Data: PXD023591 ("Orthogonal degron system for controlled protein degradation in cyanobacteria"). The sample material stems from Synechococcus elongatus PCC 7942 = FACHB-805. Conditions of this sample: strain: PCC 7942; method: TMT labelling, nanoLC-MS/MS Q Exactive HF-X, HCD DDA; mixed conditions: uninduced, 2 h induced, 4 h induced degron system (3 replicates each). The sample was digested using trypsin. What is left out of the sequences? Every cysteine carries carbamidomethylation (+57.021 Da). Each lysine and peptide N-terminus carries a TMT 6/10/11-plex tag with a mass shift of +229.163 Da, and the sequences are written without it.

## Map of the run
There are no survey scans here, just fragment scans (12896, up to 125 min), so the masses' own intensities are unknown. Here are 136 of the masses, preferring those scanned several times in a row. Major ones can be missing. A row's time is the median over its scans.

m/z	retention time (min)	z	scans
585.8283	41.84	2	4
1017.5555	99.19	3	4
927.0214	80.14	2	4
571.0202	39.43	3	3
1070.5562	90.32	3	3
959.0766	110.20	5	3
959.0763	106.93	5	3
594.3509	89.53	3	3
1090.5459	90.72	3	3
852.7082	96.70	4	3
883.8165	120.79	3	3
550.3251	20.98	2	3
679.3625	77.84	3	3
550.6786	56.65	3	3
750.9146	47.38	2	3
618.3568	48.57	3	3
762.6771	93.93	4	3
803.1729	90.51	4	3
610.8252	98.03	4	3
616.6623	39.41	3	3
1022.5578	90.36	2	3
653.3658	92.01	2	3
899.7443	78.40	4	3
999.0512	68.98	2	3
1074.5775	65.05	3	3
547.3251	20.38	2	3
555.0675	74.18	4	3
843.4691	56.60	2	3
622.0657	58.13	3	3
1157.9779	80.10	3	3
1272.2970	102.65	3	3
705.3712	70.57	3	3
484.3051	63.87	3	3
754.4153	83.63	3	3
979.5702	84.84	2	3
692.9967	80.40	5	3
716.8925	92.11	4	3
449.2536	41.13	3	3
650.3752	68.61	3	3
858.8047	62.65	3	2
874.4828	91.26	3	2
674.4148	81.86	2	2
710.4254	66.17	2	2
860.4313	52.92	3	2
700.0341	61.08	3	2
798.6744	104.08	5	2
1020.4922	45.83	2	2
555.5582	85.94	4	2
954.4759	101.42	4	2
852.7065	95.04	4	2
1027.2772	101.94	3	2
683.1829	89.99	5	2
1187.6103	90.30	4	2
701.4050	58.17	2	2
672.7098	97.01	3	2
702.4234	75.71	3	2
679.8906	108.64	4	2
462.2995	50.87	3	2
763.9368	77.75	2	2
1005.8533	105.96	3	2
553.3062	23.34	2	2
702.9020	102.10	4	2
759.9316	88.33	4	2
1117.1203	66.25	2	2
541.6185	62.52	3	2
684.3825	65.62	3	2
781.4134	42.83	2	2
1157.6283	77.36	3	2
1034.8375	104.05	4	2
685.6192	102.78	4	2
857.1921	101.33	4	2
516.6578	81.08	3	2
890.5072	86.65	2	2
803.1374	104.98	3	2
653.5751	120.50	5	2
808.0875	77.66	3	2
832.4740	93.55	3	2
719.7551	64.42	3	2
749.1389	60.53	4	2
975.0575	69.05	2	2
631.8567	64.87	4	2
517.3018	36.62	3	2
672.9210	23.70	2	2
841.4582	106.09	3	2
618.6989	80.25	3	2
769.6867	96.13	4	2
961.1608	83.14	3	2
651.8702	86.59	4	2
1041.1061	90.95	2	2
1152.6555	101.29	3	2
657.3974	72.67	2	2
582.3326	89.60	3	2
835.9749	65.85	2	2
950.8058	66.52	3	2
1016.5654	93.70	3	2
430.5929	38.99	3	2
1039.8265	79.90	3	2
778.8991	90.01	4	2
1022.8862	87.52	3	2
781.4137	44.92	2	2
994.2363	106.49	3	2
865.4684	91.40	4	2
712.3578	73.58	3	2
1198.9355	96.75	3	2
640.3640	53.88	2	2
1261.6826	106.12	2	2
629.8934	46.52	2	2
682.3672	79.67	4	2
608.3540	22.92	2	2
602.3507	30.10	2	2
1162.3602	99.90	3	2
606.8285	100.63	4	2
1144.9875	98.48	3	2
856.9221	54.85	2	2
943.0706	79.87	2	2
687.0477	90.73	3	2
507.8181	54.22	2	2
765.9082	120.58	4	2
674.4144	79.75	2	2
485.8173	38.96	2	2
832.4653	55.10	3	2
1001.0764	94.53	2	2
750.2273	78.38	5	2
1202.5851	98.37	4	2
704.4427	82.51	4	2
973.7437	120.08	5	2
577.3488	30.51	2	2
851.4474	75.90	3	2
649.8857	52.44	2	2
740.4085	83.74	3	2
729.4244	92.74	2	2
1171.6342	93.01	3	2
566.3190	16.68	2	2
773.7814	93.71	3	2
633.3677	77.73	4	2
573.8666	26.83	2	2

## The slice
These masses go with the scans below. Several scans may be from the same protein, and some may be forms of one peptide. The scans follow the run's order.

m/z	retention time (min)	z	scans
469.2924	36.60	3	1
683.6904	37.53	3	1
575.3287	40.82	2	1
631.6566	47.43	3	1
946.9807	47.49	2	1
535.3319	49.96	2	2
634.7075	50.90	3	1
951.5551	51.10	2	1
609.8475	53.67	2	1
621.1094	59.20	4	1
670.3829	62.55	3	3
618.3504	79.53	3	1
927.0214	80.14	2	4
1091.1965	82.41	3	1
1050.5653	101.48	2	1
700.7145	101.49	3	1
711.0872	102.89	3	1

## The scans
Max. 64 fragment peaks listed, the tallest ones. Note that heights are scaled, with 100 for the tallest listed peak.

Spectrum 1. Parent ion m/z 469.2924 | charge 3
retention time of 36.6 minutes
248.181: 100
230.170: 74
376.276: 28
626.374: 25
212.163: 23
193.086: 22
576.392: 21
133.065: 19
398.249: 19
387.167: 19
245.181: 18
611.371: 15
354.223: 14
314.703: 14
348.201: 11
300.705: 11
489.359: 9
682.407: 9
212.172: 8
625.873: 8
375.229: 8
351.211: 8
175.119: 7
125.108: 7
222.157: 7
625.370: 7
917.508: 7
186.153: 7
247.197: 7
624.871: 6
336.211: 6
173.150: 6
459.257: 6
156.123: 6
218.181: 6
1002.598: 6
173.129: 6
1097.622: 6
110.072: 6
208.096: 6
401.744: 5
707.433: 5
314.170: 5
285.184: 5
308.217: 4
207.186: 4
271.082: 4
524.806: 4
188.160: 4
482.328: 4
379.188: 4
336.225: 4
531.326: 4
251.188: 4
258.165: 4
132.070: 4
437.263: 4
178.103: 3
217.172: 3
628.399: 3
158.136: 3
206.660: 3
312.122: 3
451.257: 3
Ion assignments: 376.276 is y1 +K | 489.359 is y2 +I | 245.181 is y2++ | 576.392 is y3 +S | 707.433 is y4 +M | 354.223 is y4++ | 628.399 is b3 +RLE | 314.703 is b3++ | 917.508 is b6 +AMS | 459.257 is b6++ | 482.328 is b2-NH3 | 611.371 is b3-NH3 | 682.407 is b4-NH3 | 314.170 is LEA internal | 230.170 is intact tag
Sequence: RLEAMSIK, 99%

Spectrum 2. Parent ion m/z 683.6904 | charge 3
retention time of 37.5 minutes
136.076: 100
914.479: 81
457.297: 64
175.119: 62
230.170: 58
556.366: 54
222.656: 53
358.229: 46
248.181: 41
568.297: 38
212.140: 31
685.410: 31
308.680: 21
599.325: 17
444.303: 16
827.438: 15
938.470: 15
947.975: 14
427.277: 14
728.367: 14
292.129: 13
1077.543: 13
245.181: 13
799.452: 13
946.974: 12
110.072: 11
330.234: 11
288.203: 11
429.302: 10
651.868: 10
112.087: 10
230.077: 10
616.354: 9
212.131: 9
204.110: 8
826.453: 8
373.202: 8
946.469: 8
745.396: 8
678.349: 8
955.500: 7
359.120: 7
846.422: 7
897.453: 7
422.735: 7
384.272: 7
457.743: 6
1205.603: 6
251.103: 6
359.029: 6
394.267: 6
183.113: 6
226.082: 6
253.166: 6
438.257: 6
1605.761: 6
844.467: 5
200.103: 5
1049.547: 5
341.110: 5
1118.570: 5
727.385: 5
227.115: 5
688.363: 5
Ion assignments: 175.119 is y1 +R | 444.303 is y3 +LR | 222.656 is y3++ | 616.354 is y5 +GD | 308.680 is y5++ | 745.396 is y6 +E | 373.202 is y6++ | 844.467 is y7 +V | 422.735 is y7++ | 568.297 is y9++ +YQ | 846.422 is y14++ | 358.229 is b1 +Q | 457.297 is b2 +V | 556.366 is b3 +V | 685.410 is b4 +E | 799.452 is b5 +N | 914.479 is b6 +D | 1077.543 is b7 +Y | 1205.603 is b8 +Q | 1605.761 is b12 | 427.277 is y3-NH3 | 599.325 is y5-NH3 | 727.385 is y6-H2O | 728.367 is y6-NH3 | 826.453 is y7-H2O | 827.438 is y7-NH3 | 955.500 is y8-NH3 | 1118.570 is y9-NH3 | 897.453 is b6-NH3 | 330.234 is a1 | 429.302 is a2 | 1049.547 is a7 | 230.077 is ND internal | 292.129 is YQ internal | 341.110 is END-H2O internal | 359.120 is END internal | 112.087 is imm(R-NH3) | 136.076 is imm(Y) | 230.170 is intact tag
Sequence: QVVENDYQVEGDLRR, 99%

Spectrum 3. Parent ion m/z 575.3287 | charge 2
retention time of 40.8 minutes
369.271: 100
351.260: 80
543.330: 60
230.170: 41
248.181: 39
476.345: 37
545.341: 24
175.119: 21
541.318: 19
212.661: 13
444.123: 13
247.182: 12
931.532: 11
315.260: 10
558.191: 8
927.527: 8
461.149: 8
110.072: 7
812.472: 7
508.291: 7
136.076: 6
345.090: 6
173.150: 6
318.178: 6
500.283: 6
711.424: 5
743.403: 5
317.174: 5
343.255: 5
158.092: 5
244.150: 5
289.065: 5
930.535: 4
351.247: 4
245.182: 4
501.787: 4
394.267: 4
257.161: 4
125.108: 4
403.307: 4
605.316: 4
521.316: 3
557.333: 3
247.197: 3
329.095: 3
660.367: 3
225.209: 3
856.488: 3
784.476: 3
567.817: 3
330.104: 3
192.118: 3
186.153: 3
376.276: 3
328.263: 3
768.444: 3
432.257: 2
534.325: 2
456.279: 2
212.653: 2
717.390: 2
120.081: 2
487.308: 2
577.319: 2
Ion assignments: 175.119 is y1 +R | 432.257 is y4 +GTV | 545.341 is y5 +I | 660.367 is y6 +D | 343.255 is b1 +L | 605.316 is b3 +M[Oxidation]D | 158.092 is y1-NH3 | 257.161 is y2-NH3 | 743.403 is y7-CH4SO | 541.318 is b3-CH4SO | 711.424 is b5-CH4SO | 812.472 is b6-CH4SO | 315.260 is a1 | 577.319 is a3 | 543.330 is precursor-CH4SO++ | 230.170 is intact tag
Sequence: LM[Oxidation]DIGTVR, 90%

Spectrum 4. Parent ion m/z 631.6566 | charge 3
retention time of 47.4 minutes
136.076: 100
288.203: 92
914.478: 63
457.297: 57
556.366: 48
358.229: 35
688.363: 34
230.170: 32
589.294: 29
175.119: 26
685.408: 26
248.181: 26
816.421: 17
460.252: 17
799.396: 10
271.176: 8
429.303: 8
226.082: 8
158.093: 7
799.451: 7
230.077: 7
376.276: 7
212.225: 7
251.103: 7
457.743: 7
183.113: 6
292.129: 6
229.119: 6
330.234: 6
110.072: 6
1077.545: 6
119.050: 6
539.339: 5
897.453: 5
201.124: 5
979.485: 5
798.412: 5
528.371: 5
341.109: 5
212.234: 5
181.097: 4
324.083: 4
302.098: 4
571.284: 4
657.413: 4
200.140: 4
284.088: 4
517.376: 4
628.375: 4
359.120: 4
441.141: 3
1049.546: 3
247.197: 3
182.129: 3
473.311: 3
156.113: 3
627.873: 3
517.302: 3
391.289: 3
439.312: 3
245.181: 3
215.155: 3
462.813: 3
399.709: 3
Relative to scan 2, the neutral mass is about 156.10 Da lighter. The peaks in common include that scan's b1, b2, b3, b4, b5, b6, b7 and y1. Shifted by that mass: scan 2's y3 to 288.203 (y2 here), y5 to 460.252 (y4 here), y6 to 589.294 (y5 here), y7 to 688.363 (y6 here).
Ion assignments: 175.119 is y1 +R | 288.203 is y2 +L | 460.252 is y4 +GD | 589.294 is y5 +E | 688.363 is y6 +V | 816.421 is y7 +Q | 979.485 is y8 +Y | 358.229 is b1 +Q | 457.297 is b2 +V | 556.366 is b3 +V | 685.408 is b4 +E | 799.451 is b5 +N | 914.478 is b6 +D | 1077.545 is b7 +Y | 158.093 is y1-NH3 | 271.176 is y2-NH3 | 571.284 is y5-H2O | 798.412 is y7-H2O | 799.396 is y7-NH3 | 399.709 is y7-H2O++ | 539.339 is b3-NH3 | 897.453 is b6-NH3 | 330.234 is a1 | 429.303 is a2 | 528.371 is a3 | 657.413 is a4 | 1049.546 is a7 | 201.124 is VE-CO internal | 229.119 is VE internal | 230.077 is ND internal | 284.088 is EGD-H2O internal | 292.129 is YQ internal | 302.098 is EGD internal | 341.109 is END-H2O internal | 359.120 is END internal | 136.076 is imm(Y) | 230.170 is intact tag
Sequence: QVVENDYQVEGDLR, 99%

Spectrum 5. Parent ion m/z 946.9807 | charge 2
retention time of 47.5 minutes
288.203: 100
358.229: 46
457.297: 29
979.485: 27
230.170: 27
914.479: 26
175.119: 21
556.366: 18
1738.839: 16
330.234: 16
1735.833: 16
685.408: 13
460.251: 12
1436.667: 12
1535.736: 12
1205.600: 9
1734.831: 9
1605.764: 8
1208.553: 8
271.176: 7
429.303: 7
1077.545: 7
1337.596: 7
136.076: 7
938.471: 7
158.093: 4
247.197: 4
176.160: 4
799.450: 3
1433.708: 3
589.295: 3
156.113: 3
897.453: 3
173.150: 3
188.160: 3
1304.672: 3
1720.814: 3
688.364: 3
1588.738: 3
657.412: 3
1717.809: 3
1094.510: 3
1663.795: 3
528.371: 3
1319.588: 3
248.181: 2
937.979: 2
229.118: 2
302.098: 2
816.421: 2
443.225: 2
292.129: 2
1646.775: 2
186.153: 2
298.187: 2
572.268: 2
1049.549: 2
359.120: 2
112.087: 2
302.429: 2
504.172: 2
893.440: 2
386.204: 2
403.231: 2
The same neutral mass as scan 4, at another charge and at about the same time. The peaks in common include that scan's b7, y1, y2, y4, y5, y6, y7 and y8.
Ion assignments: 175.119 is y1 +R | 288.203 is y2 +L | 403.231 is y3 +D | 460.251 is y4 +G | 589.295 is y5 +E | 688.364 is y6 +V | 816.421 is y7 +Q | 979.485 is y8 +Y | 1094.510 is y9 +D | 1208.553 is y10 +N | 1337.596 is y11 +E | 1436.667 is y12 +V | 1535.736 is y13 +V | 358.229 is b1 +Q | 457.297 is b2 +V | 556.366 is b3 +V | 685.408 is b4 +E | 799.450 is b5 +N | 914.479 is b6 +D | 1077.545 is b7 +Y | 1205.600 is b8 +Q | 1304.672 is b9 +V | 1433.708 is b10 +E | 1605.764 is b12 +GD | 158.093 is y1-NH3 | 271.176 is y2-NH3 | 386.204 is y3-NH3 | 443.225 is y4-NH3 | 572.268 is y5-NH3 | 1319.588 is y11-H2O | 897.453 is b6-NH3 | 1588.738 is b12-NH3 | 330.234 is a1 | 429.303 is a2 | 528.371 is a3 | 657.412 is a4 | 1049.549 is a7 | 937.979 is precursor-H2O++ | 938.471 is precursor-NH3++ | 229.118 is VE internal | 292.129 is YQ internal | 302.098 is EGD internal | 359.120 is END internal | 112.087 is imm(R-NH3) | 136.076 is imm(Y) | 230.170 is intact tag
Sequence: QVVENDYQVEGDLR, 99%

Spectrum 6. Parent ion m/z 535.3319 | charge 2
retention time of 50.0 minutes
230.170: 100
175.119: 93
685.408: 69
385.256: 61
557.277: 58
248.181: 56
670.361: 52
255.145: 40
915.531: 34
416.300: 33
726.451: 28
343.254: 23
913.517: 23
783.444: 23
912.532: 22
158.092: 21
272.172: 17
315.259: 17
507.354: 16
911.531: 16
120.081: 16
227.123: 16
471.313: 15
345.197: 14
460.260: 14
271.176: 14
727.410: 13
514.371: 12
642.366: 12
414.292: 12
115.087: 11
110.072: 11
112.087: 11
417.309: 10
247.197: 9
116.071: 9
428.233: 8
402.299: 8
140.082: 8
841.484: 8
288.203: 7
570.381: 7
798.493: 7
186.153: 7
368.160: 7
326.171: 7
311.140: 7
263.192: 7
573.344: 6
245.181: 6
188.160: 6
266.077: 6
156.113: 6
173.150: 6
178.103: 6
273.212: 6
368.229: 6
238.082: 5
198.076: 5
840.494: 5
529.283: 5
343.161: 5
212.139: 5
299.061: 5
Ion assignments: 175.119 is y1 +R | 272.172 is y2 +P | 385.256 is y3 +L | 727.410 is y7 | 343.254 is b1 +I | 414.292 is b2 +A | 471.313 is b3 +G | 570.381 is b4 +V | 685.408 is b5 +D | 798.493 is b6 +L | 158.092 is y1-NH3 | 255.145 is y2-NH3 | 368.229 is y3-NH3 | 315.259 is a1 | 326.171 is DLP internal | 343.161 is AGVD internal | 112.087 is imm(R-NH3) | 230.170 is intact tag
Sequence: IAGVDLPR, 99%

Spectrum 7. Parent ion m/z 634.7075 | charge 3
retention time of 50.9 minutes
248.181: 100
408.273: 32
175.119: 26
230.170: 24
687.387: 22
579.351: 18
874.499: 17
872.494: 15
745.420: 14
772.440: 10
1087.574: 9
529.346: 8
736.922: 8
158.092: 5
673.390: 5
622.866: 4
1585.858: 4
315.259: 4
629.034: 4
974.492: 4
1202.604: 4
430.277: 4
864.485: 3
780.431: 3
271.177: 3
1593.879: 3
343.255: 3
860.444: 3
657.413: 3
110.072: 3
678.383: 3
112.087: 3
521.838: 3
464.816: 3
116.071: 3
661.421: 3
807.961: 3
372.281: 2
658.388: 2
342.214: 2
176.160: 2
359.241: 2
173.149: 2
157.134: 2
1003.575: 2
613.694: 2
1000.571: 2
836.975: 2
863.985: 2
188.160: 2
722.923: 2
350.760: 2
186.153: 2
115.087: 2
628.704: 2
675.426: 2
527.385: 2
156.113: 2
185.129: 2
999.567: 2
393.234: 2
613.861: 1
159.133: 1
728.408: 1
Ion assignments: 175.119 is y1 +R | 359.241 is y3 +AL | 430.277 is y4 +A | 529.346 is y5 +V | 658.388 is y6 +E | 745.420 is y7 +S | 860.444 is y8 +D | 974.492 is y9 +N | 1087.574 is y10 +L | 1202.604 is y11 +D | 780.431 is y12++ +K | 343.255 is b1 +I | 350.760 is b2++ +K | 408.273 is b3++ +D | 464.816 is b4++ +L | 521.838 is b5++ +N | 579.351 is b6++ +D | 622.866 is b7++ +S | 687.387 is b8++ +E | 736.922 is b9++ +V | 772.440 is b10++ +A | 807.961 is b11++ +A | 158.092 is y1-NH3 | 271.177 is y2-NH3 | 342.214 is y3-NH3 | 613.861 is b7-H2O++ | 678.383 is b8-H2O++ | 315.259 is a1 | 628.704 is precursor-H2O+++ | 629.034 is precursor-NH3+++ | 157.134 is AL-CO internal | 185.129 is AL internal | 112.087 is imm(R-NH3) | 230.170 is intact tag
Sequence: IKDLNDSEVAALR, 99%

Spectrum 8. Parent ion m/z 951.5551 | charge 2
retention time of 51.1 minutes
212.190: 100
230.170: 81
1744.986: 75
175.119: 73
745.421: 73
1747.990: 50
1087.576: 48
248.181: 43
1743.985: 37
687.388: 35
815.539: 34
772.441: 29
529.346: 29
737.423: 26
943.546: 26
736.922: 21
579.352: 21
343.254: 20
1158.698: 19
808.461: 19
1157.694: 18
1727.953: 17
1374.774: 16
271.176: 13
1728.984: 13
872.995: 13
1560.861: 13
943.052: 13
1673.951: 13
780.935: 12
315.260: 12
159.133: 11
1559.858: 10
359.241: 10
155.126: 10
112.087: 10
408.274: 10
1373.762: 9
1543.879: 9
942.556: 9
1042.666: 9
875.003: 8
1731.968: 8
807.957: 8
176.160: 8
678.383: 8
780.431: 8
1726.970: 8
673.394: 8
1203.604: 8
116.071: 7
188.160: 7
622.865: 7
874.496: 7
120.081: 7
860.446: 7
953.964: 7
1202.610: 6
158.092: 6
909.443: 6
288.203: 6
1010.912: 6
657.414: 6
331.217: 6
Same neutral mass as scan 7, in a different charge state and at about the same time. Shared peaks include scan 7's y1, y3, y5, y7, y8, y10, y11 and y12++.
Ion assignments: 175.119 is y1 +R | 288.203 is y2 +L | 359.241 is y3 +A | 529.346 is y5 +VA | 745.421 is y7 +SE | 860.446 is y8 +D | 1087.576 is y10 +LN | 1202.610 is y11 +D | 1559.858 is y12 +K | 780.431 is y12++ | 343.254 is b1 +I | 815.539 is b3 +KD | 1042.666 is b5 +LN | 1157.694 is b6 +D | 579.352 is b6++ | 622.865 is b7++ +S | 1373.762 is b8 +E | 687.388 is b8++ | 736.922 is b9++ +V | 1543.879 is b10 +A | 772.441 is b10++ | 807.957 is b11++ +A | 158.092 is y1-NH3 | 271.176 is y2-NH3 | 678.383 is b8-H2O++ | 315.260 is a1 | 942.556 is precursor-H2O++ | 943.052 is precursor-NH3++ | 112.087 is imm(R-NH3) | 230.170 is intact tag | 737.423 is b9++ isotope | 780.935 is y12++ isotope | 943.546 is precursor-NH3++ isotope | 1158.698 is b6 isotope | 1203.604 is y11 isotope | 1560.861 is y12 isotope
Sequence: IKDLNDSEVAALR, 99%

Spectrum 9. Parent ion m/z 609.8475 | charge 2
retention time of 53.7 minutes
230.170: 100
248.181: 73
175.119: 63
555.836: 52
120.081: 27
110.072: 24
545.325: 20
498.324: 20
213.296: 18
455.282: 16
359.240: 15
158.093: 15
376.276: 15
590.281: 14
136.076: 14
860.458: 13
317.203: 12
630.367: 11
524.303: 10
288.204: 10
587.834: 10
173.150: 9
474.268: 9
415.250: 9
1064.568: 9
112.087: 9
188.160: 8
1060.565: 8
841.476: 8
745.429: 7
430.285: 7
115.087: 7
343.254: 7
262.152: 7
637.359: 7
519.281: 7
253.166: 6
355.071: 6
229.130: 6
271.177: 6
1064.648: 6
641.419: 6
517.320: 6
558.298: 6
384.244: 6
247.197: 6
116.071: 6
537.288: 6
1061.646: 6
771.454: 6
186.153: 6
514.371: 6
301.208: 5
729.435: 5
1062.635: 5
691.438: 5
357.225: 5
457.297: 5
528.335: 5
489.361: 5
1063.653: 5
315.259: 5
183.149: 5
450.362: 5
Ion assignments: 175.119 is y1 +R | 359.240 is y3 +IA | 474.268 is y4 +D | 317.203 is b1 +S | 430.285 is b2 +L | 517.320 is b3 +S | 745.429 is b5 +ID | 860.458 is b6 +D | 158.093 is y1-NH3 | 229.130 is y2-NH3 | 112.087 is imm(R-NH3) | 230.170 is intact tag
Sequence: SLSIDDIAR, 99%

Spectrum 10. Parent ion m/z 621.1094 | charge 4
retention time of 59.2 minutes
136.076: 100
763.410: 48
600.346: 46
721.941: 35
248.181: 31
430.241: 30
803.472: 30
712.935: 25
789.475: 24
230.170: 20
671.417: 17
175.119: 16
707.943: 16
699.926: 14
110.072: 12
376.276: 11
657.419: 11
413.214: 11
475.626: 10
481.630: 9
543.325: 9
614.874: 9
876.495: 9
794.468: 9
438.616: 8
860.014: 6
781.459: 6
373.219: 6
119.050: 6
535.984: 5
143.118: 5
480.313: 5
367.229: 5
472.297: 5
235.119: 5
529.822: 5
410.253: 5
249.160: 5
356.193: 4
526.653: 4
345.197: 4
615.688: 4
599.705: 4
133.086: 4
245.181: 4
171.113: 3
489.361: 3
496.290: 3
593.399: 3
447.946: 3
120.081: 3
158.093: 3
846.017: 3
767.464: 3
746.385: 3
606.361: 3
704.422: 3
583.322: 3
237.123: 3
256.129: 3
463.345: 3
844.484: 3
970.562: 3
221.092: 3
Ion assignments: 175.119 is y1 +R | 373.219 is y3 +PT | 430.241 is y4 +G | 543.325 is y5 +I | 600.346 is y6 +G | 763.410 is y7 +Y | 876.495 is y8 +I | 345.197 is b1 +D | 529.822 is b5++ | 614.874 is b7++ +IG | 410.253 is b7+++ | 671.417 is b8++ +L | 447.946 is b8+++ | 721.941 is b9++ +T | 481.630 is b9+++ | 803.472 is b10++ +Y | 535.984 is b10+++ | 860.014 is b11++ +I | 158.093 is y1-NH3 | 356.193 is y3-NH3 | 413.214 is y4-NH3 | 583.322 is y6-NH3 | 746.385 is y7-NH3 | 606.361 is b7-NH3++ | 712.935 is b9-H2O++ | 794.468 is b10-H2O++ | 143.118 is IG-CO internal | 171.113 is IG internal | 221.092 is YG internal | 256.129 is GPT internal | 136.076 is imm(Y) | 230.170 is intact tag
Sequence: DKRAEIGLTYIYGIGPTR, 99%

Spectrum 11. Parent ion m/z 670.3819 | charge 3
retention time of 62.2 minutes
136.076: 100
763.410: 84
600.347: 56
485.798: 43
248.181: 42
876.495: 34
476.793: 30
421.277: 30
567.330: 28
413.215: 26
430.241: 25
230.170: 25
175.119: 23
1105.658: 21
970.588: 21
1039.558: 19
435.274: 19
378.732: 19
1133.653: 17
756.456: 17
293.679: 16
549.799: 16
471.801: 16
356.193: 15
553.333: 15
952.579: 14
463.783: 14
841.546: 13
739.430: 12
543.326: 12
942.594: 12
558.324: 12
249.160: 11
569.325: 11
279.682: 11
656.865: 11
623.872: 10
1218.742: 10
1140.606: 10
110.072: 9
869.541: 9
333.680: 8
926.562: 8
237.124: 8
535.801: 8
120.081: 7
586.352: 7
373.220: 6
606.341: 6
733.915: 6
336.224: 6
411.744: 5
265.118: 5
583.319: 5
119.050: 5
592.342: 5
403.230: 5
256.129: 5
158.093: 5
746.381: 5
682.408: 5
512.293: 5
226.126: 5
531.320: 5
Relative to scan 10, this peptide measures about 472.28 Da lighter. Shared peaks include that scan's y1, y3, y4, y5, y6, y7 and y8. Moved by the same mass, divided by the ion's charge: scan 10's b5++ to 293.679 (b3++ here), b7++ to 378.732 (b5++ here), b8++ to 435.274 (b6++ here), b9++ to 485.798 (b7++ here), b10++ to 567.330 (b8++ here).
Ion assignments: 175.119 is y1 +R | 373.220 is y3 +PT | 430.241 is y4 +G | 543.326 is y5 +I | 600.347 is y6 +G | 763.410 is y7 +Y | 876.495 is y8 +I | 1039.558 is y9 +Y | 1140.606 is y10 +T | 586.352 is b3 +RAE | 293.679 is b3++ | 756.456 is b5 +IG | 378.732 is b5++ | 869.541 is b6 +L | 435.274 is b6++ | 970.588 is b7 +T | 485.798 is b7++ | 1133.653 is b8 +Y | 567.330 is b8++ | 623.872 is b9++ +I | 733.915 is b11++ +YG | 158.093 is y1-NH3 | 356.193 is y3-NH3 | 413.215 is y4-NH3 | 583.319 is y6-NH3 | 746.381 is y7-NH3 | 569.325 is b3-NH3 | 682.408 is b4-NH3 | 739.430 is b5-NH3 | 952.579 is b7-H2O | 476.793 is b7-H2O++ | 558.324 is b8-H2O++ | 841.546 is a6 | 942.594 is a7 | 1105.658 is a8 | 237.124 is TY-CO internal | 256.129 is GPT internal | 265.118 is TY internal | 136.076 is imm(Y) | 230.170 is intact tag
Sequence: RAEIGLTYIYGIGPTR, 99%

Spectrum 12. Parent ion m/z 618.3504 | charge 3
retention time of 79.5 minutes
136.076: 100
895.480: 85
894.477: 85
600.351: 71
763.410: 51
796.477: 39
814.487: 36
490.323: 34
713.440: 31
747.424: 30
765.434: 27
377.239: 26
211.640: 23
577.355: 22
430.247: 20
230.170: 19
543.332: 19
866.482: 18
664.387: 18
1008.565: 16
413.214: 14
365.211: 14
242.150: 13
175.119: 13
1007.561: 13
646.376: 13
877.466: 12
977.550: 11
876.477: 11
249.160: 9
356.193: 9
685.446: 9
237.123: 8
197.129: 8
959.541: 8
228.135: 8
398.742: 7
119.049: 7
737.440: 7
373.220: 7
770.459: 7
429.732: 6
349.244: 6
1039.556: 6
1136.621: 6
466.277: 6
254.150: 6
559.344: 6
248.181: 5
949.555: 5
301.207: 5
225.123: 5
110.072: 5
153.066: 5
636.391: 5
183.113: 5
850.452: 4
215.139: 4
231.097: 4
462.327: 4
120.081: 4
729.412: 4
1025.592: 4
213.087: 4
Against scan 11, this peptide measures about 156.09 Da lighter. The peaks in common include that scan's y1, y3, y7 and y9. Shifted by that mass: that scan's b3 to 430.247 (b2 here), b5 to 600.351 (b4 here), b6 to 713.440 (b5 here), b7 to 814.487 (b6 here), b8 to 977.550 (b7 here).
Ion assignments: 175.119 is y1 +R | 373.220 is y3 +PT | 763.410 is y7 | 1039.556 is y9 +YI | 301.207 is b1 +A | 430.247 is b2 +E | 543.332 is b3 +I | 600.351 is b4 +G | 713.440 is b5 +L | 814.487 is b6 +T | 977.550 is b7 +Y | 356.193 is y3-NH3 | 413.214 is y4-NH3 | 796.477 is b6-H2O | 959.541 is b7-H2O | 685.446 is a5 | 949.555 is a7 | 197.129 is LT-H2O internal | 215.139 is LT internal | 228.135 is GIG internal | 136.076 is imm(Y) | 230.170 is intact tag
Sequence: AEIGLTYIYGIGPTR, 99%

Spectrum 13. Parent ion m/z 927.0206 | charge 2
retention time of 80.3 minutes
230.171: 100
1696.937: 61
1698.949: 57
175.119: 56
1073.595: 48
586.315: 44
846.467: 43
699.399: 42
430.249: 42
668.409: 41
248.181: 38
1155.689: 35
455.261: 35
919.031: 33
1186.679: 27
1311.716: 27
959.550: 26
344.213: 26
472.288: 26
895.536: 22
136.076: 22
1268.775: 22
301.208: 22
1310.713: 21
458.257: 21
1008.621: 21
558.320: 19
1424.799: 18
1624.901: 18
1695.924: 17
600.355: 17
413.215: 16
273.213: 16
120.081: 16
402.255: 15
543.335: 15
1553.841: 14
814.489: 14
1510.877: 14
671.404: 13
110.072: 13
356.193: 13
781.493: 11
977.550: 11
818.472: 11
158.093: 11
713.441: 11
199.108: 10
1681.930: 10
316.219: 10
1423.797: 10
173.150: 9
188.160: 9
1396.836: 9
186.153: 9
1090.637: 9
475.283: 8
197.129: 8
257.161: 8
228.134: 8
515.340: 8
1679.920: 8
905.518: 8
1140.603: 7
Same neutral mass as scan 12, at another charge. Shared peaks include that scan's b1, b2, b3, b4, b5, b6, b7 and y1.
Ion assignments: 175.119 is y1 +R | 1140.603 is y10 | 301.208 is b1 +A | 430.249 is b2 +E | 543.335 is b3 +I | 600.355 is b4 +G | 713.441 is b5 +L | 814.489 is b6 +T | 977.550 is b7 +Y | 1090.637 is b8 +I | 1310.713 is b10 +YG | 1423.797 is b11 +I | 158.093 is y1-NH3 | 356.193 is y3-NH3 | 413.215 is y4-NH3 | 959.550 is b7-H2O | 273.213 is a1 | 402.255 is a2 | 515.340 is a3 | 228.134 is GIG internal | 136.076 is imm(Y) | 230.171 is intact tag | 1311.716 is b10 isotope
Sequence: AEIGLTYIYGIGPTR, 99%
Further peaks fit a co-eluting peptide: NNQLFINIPVPTVR, charge 2, m/z 927.55; its peaks: 458.257 is b2 | 472.288 is y4 | 586.315 is b3 | 668.409 is y6 | 699.399 is b4 | 781.493 is y7 | 846.467 is b5 | 895.536 is y8 | 1008.621 is y9 | 1073.595 is b7 | 1155.689 is y10 | 1186.679 is b8 | 1268.775 is y11 | 1396.836 is y12 | 1510.877 is y13

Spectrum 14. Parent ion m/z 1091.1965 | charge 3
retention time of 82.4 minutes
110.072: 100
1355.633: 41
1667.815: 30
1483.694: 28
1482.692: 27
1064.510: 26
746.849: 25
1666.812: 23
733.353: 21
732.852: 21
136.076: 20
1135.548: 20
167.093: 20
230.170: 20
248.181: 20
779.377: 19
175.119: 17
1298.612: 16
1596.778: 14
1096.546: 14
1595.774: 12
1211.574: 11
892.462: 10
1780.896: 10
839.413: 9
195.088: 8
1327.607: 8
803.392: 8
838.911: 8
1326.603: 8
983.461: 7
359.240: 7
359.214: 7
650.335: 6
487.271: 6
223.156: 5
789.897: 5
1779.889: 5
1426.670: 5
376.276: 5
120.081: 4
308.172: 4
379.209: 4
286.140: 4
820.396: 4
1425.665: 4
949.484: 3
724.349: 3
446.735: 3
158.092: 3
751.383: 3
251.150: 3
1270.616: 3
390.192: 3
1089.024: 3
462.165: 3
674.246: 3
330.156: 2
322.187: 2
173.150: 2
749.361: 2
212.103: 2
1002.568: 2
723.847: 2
Ion assignments: 175.119 is y1 +R | 359.240 is y3 +AI | 749.361 is y6 +TCE | 820.396 is y7 +A | 983.461 is y8 +Y | 1096.546 is y9 +I | 1211.574 is y10 +D | 1326.603 is y11 +D | 1425.665 is y12 +V | 1482.692 is y13 +G | 1595.774 is y14 +I | 1666.812 is y15 +A | 1779.889 is y16 +I | 359.214 is b1 +E | 487.271 is b2 +Q | 650.335 is b3 +Y | 779.377 is b4 +E | 892.462 is b5 +L | 949.484 is b6 +G | 1064.510 is b7 +D | 1135.548 is b8 +A | 1298.612 is b9 +Y | 1355.633 is b10 +G | 746.849 is b11++ +H | 803.392 is b12++ +I | 838.911 is b13++ +A | 158.092 is y1-NH3 | 1483.694 is b25-H2O++ | 751.383 is a4 | 1270.616 is a9 | 167.093 is GH-CO internal | 195.088 is GH internal | 223.156 is HI-CO internal | 251.150 is HI internal | 286.140 is LGD internal | 308.172 is GHI internal | 322.187 is HIA internal | 379.209 is GHIA internal | 462.165 is ATCE internal | 110.072 is imm(H) | 136.076 is imm(Y) | 230.170 is intact tag | 839.413 is b13++ isotope | 1327.607 is y11 isotope | 1426.670 is y12 isotope | 1596.778 is y14 isotope | 1667.815 is y15 isotope | 1780.896 is y16 isotope
Sequence: EQYELGDAYGHIAIGVDDIYATCEAIR, 99%

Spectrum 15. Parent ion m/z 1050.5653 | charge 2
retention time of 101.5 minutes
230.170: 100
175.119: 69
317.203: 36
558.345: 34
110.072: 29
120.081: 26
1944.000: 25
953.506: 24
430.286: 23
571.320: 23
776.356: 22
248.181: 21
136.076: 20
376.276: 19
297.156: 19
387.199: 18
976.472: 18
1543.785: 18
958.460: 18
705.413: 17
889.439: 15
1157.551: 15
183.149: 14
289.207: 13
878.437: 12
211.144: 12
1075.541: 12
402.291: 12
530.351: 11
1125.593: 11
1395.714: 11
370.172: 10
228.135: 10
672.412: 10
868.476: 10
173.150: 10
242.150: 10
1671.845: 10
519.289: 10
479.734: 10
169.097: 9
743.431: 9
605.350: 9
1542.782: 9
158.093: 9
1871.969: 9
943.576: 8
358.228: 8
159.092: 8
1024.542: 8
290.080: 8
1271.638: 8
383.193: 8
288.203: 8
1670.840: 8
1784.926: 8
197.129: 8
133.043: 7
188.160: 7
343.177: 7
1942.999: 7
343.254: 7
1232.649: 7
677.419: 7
Ion assignments: 175.119 is y1 +R | 288.203 is y2 +L | 943.576 is y8 | 1232.649 is y10 +CE | 1395.714 is y11 +Y | 1542.782 is y12 +F | 1670.840 is y13 +Q | 317.203 is b1 +S | 430.286 is b2 +L | 558.345 is b3 +Q | 705.413 is b4 +F | 868.476 is b5 +Y | 1157.551 is b7 +CE | 158.093 is y1-NH3 | 289.207 is a1 | 402.291 is a2 | 530.351 is a3 | 677.419 is a4 | 120.081 is imm(F) | 133.043 is imm(C(cam)) | 136.076 is imm(Y) | 230.170 is intact tag | 1671.845 is y13 isotope
Sequence: SLQFYCEILGMQLLR, 99%

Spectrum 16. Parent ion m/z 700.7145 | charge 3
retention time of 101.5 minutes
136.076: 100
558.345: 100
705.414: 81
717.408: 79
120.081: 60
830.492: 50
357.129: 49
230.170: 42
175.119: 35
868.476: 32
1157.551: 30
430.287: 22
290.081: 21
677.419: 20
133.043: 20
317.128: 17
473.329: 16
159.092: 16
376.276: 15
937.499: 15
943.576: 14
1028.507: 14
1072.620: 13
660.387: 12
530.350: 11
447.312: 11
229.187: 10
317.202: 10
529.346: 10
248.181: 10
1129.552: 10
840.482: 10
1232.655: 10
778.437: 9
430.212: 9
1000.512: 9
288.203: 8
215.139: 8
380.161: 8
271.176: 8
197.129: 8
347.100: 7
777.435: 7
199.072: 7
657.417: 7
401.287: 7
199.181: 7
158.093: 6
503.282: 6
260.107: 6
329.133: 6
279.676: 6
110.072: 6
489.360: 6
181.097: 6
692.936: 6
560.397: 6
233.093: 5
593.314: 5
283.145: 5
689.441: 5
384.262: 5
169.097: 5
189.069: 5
Same neutral mass as scan 15, in a different charge state and at about the same time. Recurring here: that scan's b3, b4, b5, b7, y1, y2, y8 and y10.
Ion assignments: 175.119 is y1 +R | 288.203 is y2 +L | 401.287 is y3 +L | 529.346 is y4 +Q | 660.387 is y5 +M | 717.408 is y6 +G | 830.492 is y7 +L | 943.576 is y8 +I | 1072.620 is y9 +E | 1232.655 is y10 +C | 317.202 is b1 +S | 430.287 is b2 +L | 558.345 is b3 +Q | 705.414 is b4 +F | 868.476 is b5 +Y | 1028.507 is b6 +C | 1157.551 is b7 +E | 158.093 is y1-NH3 | 271.176 is y2-NH3 | 384.262 is y3-NH3 | 530.350 is a3 | 677.419 is a4 | 840.482 is a5 | 1000.512 is a6 | 1129.552 is a7 | 189.069 is GM internal | 260.107 is MQ internal | 290.081 is CE internal | 317.128 is GMQ internal | 430.212 is LGMQ internal | 120.081 is imm(F) | 133.043 is imm(C(cam)) | 136.076 is imm(Y) | 230.170 is intact tag
Sequence: SLQFYCEILGMQLLR, 99%

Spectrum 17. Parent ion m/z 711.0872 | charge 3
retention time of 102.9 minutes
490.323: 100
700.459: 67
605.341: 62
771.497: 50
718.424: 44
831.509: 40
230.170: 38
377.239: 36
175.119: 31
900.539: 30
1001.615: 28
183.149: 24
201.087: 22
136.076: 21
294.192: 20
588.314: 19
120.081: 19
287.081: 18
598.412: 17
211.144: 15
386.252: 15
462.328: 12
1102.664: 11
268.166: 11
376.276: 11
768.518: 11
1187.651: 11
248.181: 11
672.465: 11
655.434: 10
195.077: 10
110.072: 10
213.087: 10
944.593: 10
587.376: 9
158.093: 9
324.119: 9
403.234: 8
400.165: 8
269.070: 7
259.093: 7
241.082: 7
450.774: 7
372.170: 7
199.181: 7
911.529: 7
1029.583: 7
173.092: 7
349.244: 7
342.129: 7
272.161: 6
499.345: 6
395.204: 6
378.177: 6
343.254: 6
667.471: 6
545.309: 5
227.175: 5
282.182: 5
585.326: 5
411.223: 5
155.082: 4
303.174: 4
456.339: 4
Ion assignments: 175.119 is y1 +R | 395.204 is y3 +GY | 605.341 is y5 +PL | 303.174 is y5++ | 718.424 is y6 +I | 831.509 is y7 +I | 944.593 is y8 +L | 1001.615 is y9 +G | 1102.664 is y10 +T | 377.239 is b1 +F | 490.323 is b2 +I | 587.376 is b3 +P | 700.459 is b4 +I | 771.497 is b5 +A | 900.539 is b6 +E | 1029.583 is b7 +E | 1187.651 is b9 +TG | 158.093 is y1-NH3 | 378.177 is y3-NH3 | 588.314 is y5-NH3 | 349.244 is a1 | 462.328 is a2 | 672.465 is a4 | 173.092 is AE-CO internal | 183.149 is IP-CO internal | 199.181 is LI-CO internal | 201.087 is AE internal | 211.144 is IP internal | 227.175 is LI internal | 241.082 is EE-H2O internal | 259.093 is EE internal | 268.166 is PLG internal | 272.161 is TGL internal | 282.182 is PIA internal | 411.223 is PIAE internal | 120.081 is imm(F) | 136.076 is imm(Y) | 230.170 is intact tag
Sequence: FIPIAEETGLIIPLGYR, 99%

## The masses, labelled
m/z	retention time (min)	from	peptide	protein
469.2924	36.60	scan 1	RLEAMSIK	rpsM
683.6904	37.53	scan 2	QVVENDYQVEGDLRR	rpsM
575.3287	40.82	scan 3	LM[Oxidation]DIGTVR	rpsM
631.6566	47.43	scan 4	QVVENDYQVEGDLR	rpsM
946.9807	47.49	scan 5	QVVENDYQVEGDLR	rpsM
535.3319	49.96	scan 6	IAGVDLPR	rpsM
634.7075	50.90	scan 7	IKDLNDSEVAALR	rpsM
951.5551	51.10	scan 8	IKDLNDSEVAALR	rpsM
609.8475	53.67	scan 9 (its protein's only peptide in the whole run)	SLSIDDIAR	Aluminum resistance protein-like (Q54763) (rests on one peptide)
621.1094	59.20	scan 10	DKRAEIGLTYIYGIGPTR	rpsM
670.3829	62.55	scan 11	RAEIGLTYIYGIGPTR	rpsM
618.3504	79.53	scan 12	AEIGLTYIYGIGPTR	rpsM
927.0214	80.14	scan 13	AEIGLTYIYGIGPTR	rpsM
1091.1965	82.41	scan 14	EQYELGDAYGHIAIGVDDIYATCEAIR	lactoylglutathione lyase (Q31QJ9)
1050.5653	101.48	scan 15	SLQFYCEILGMQLLR	lactoylglutathione lyase (Q31QJ9)
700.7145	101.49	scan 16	SLQFYCEILGMQLLR	lactoylglutathione lyase (Q31QJ9)
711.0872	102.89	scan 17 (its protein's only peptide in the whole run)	FIPIAEETGLIIPLGYR	Diguanylate cyclase/phosphodiesterase with PAS/PAC sensor(S) (Q31M30) (rests on one peptide)

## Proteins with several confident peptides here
- Scans 1, 2, 3, 4, 5, 6, 7, 8, 10, 11, 12 and 13: 9 peptides of Small ribosomal subunit protein uS13 (rpsM, Q31L28). These scans cover residues 4-29, 45-79 and 81-88 of its 125 residues.
- Scans 14, 15 and 16: 2 peptides of lactoylglutathione lyase (Synpcc7942_0638, Q31QJ9). These scans cover residues 16-30 and 64-90 of its 137 residues.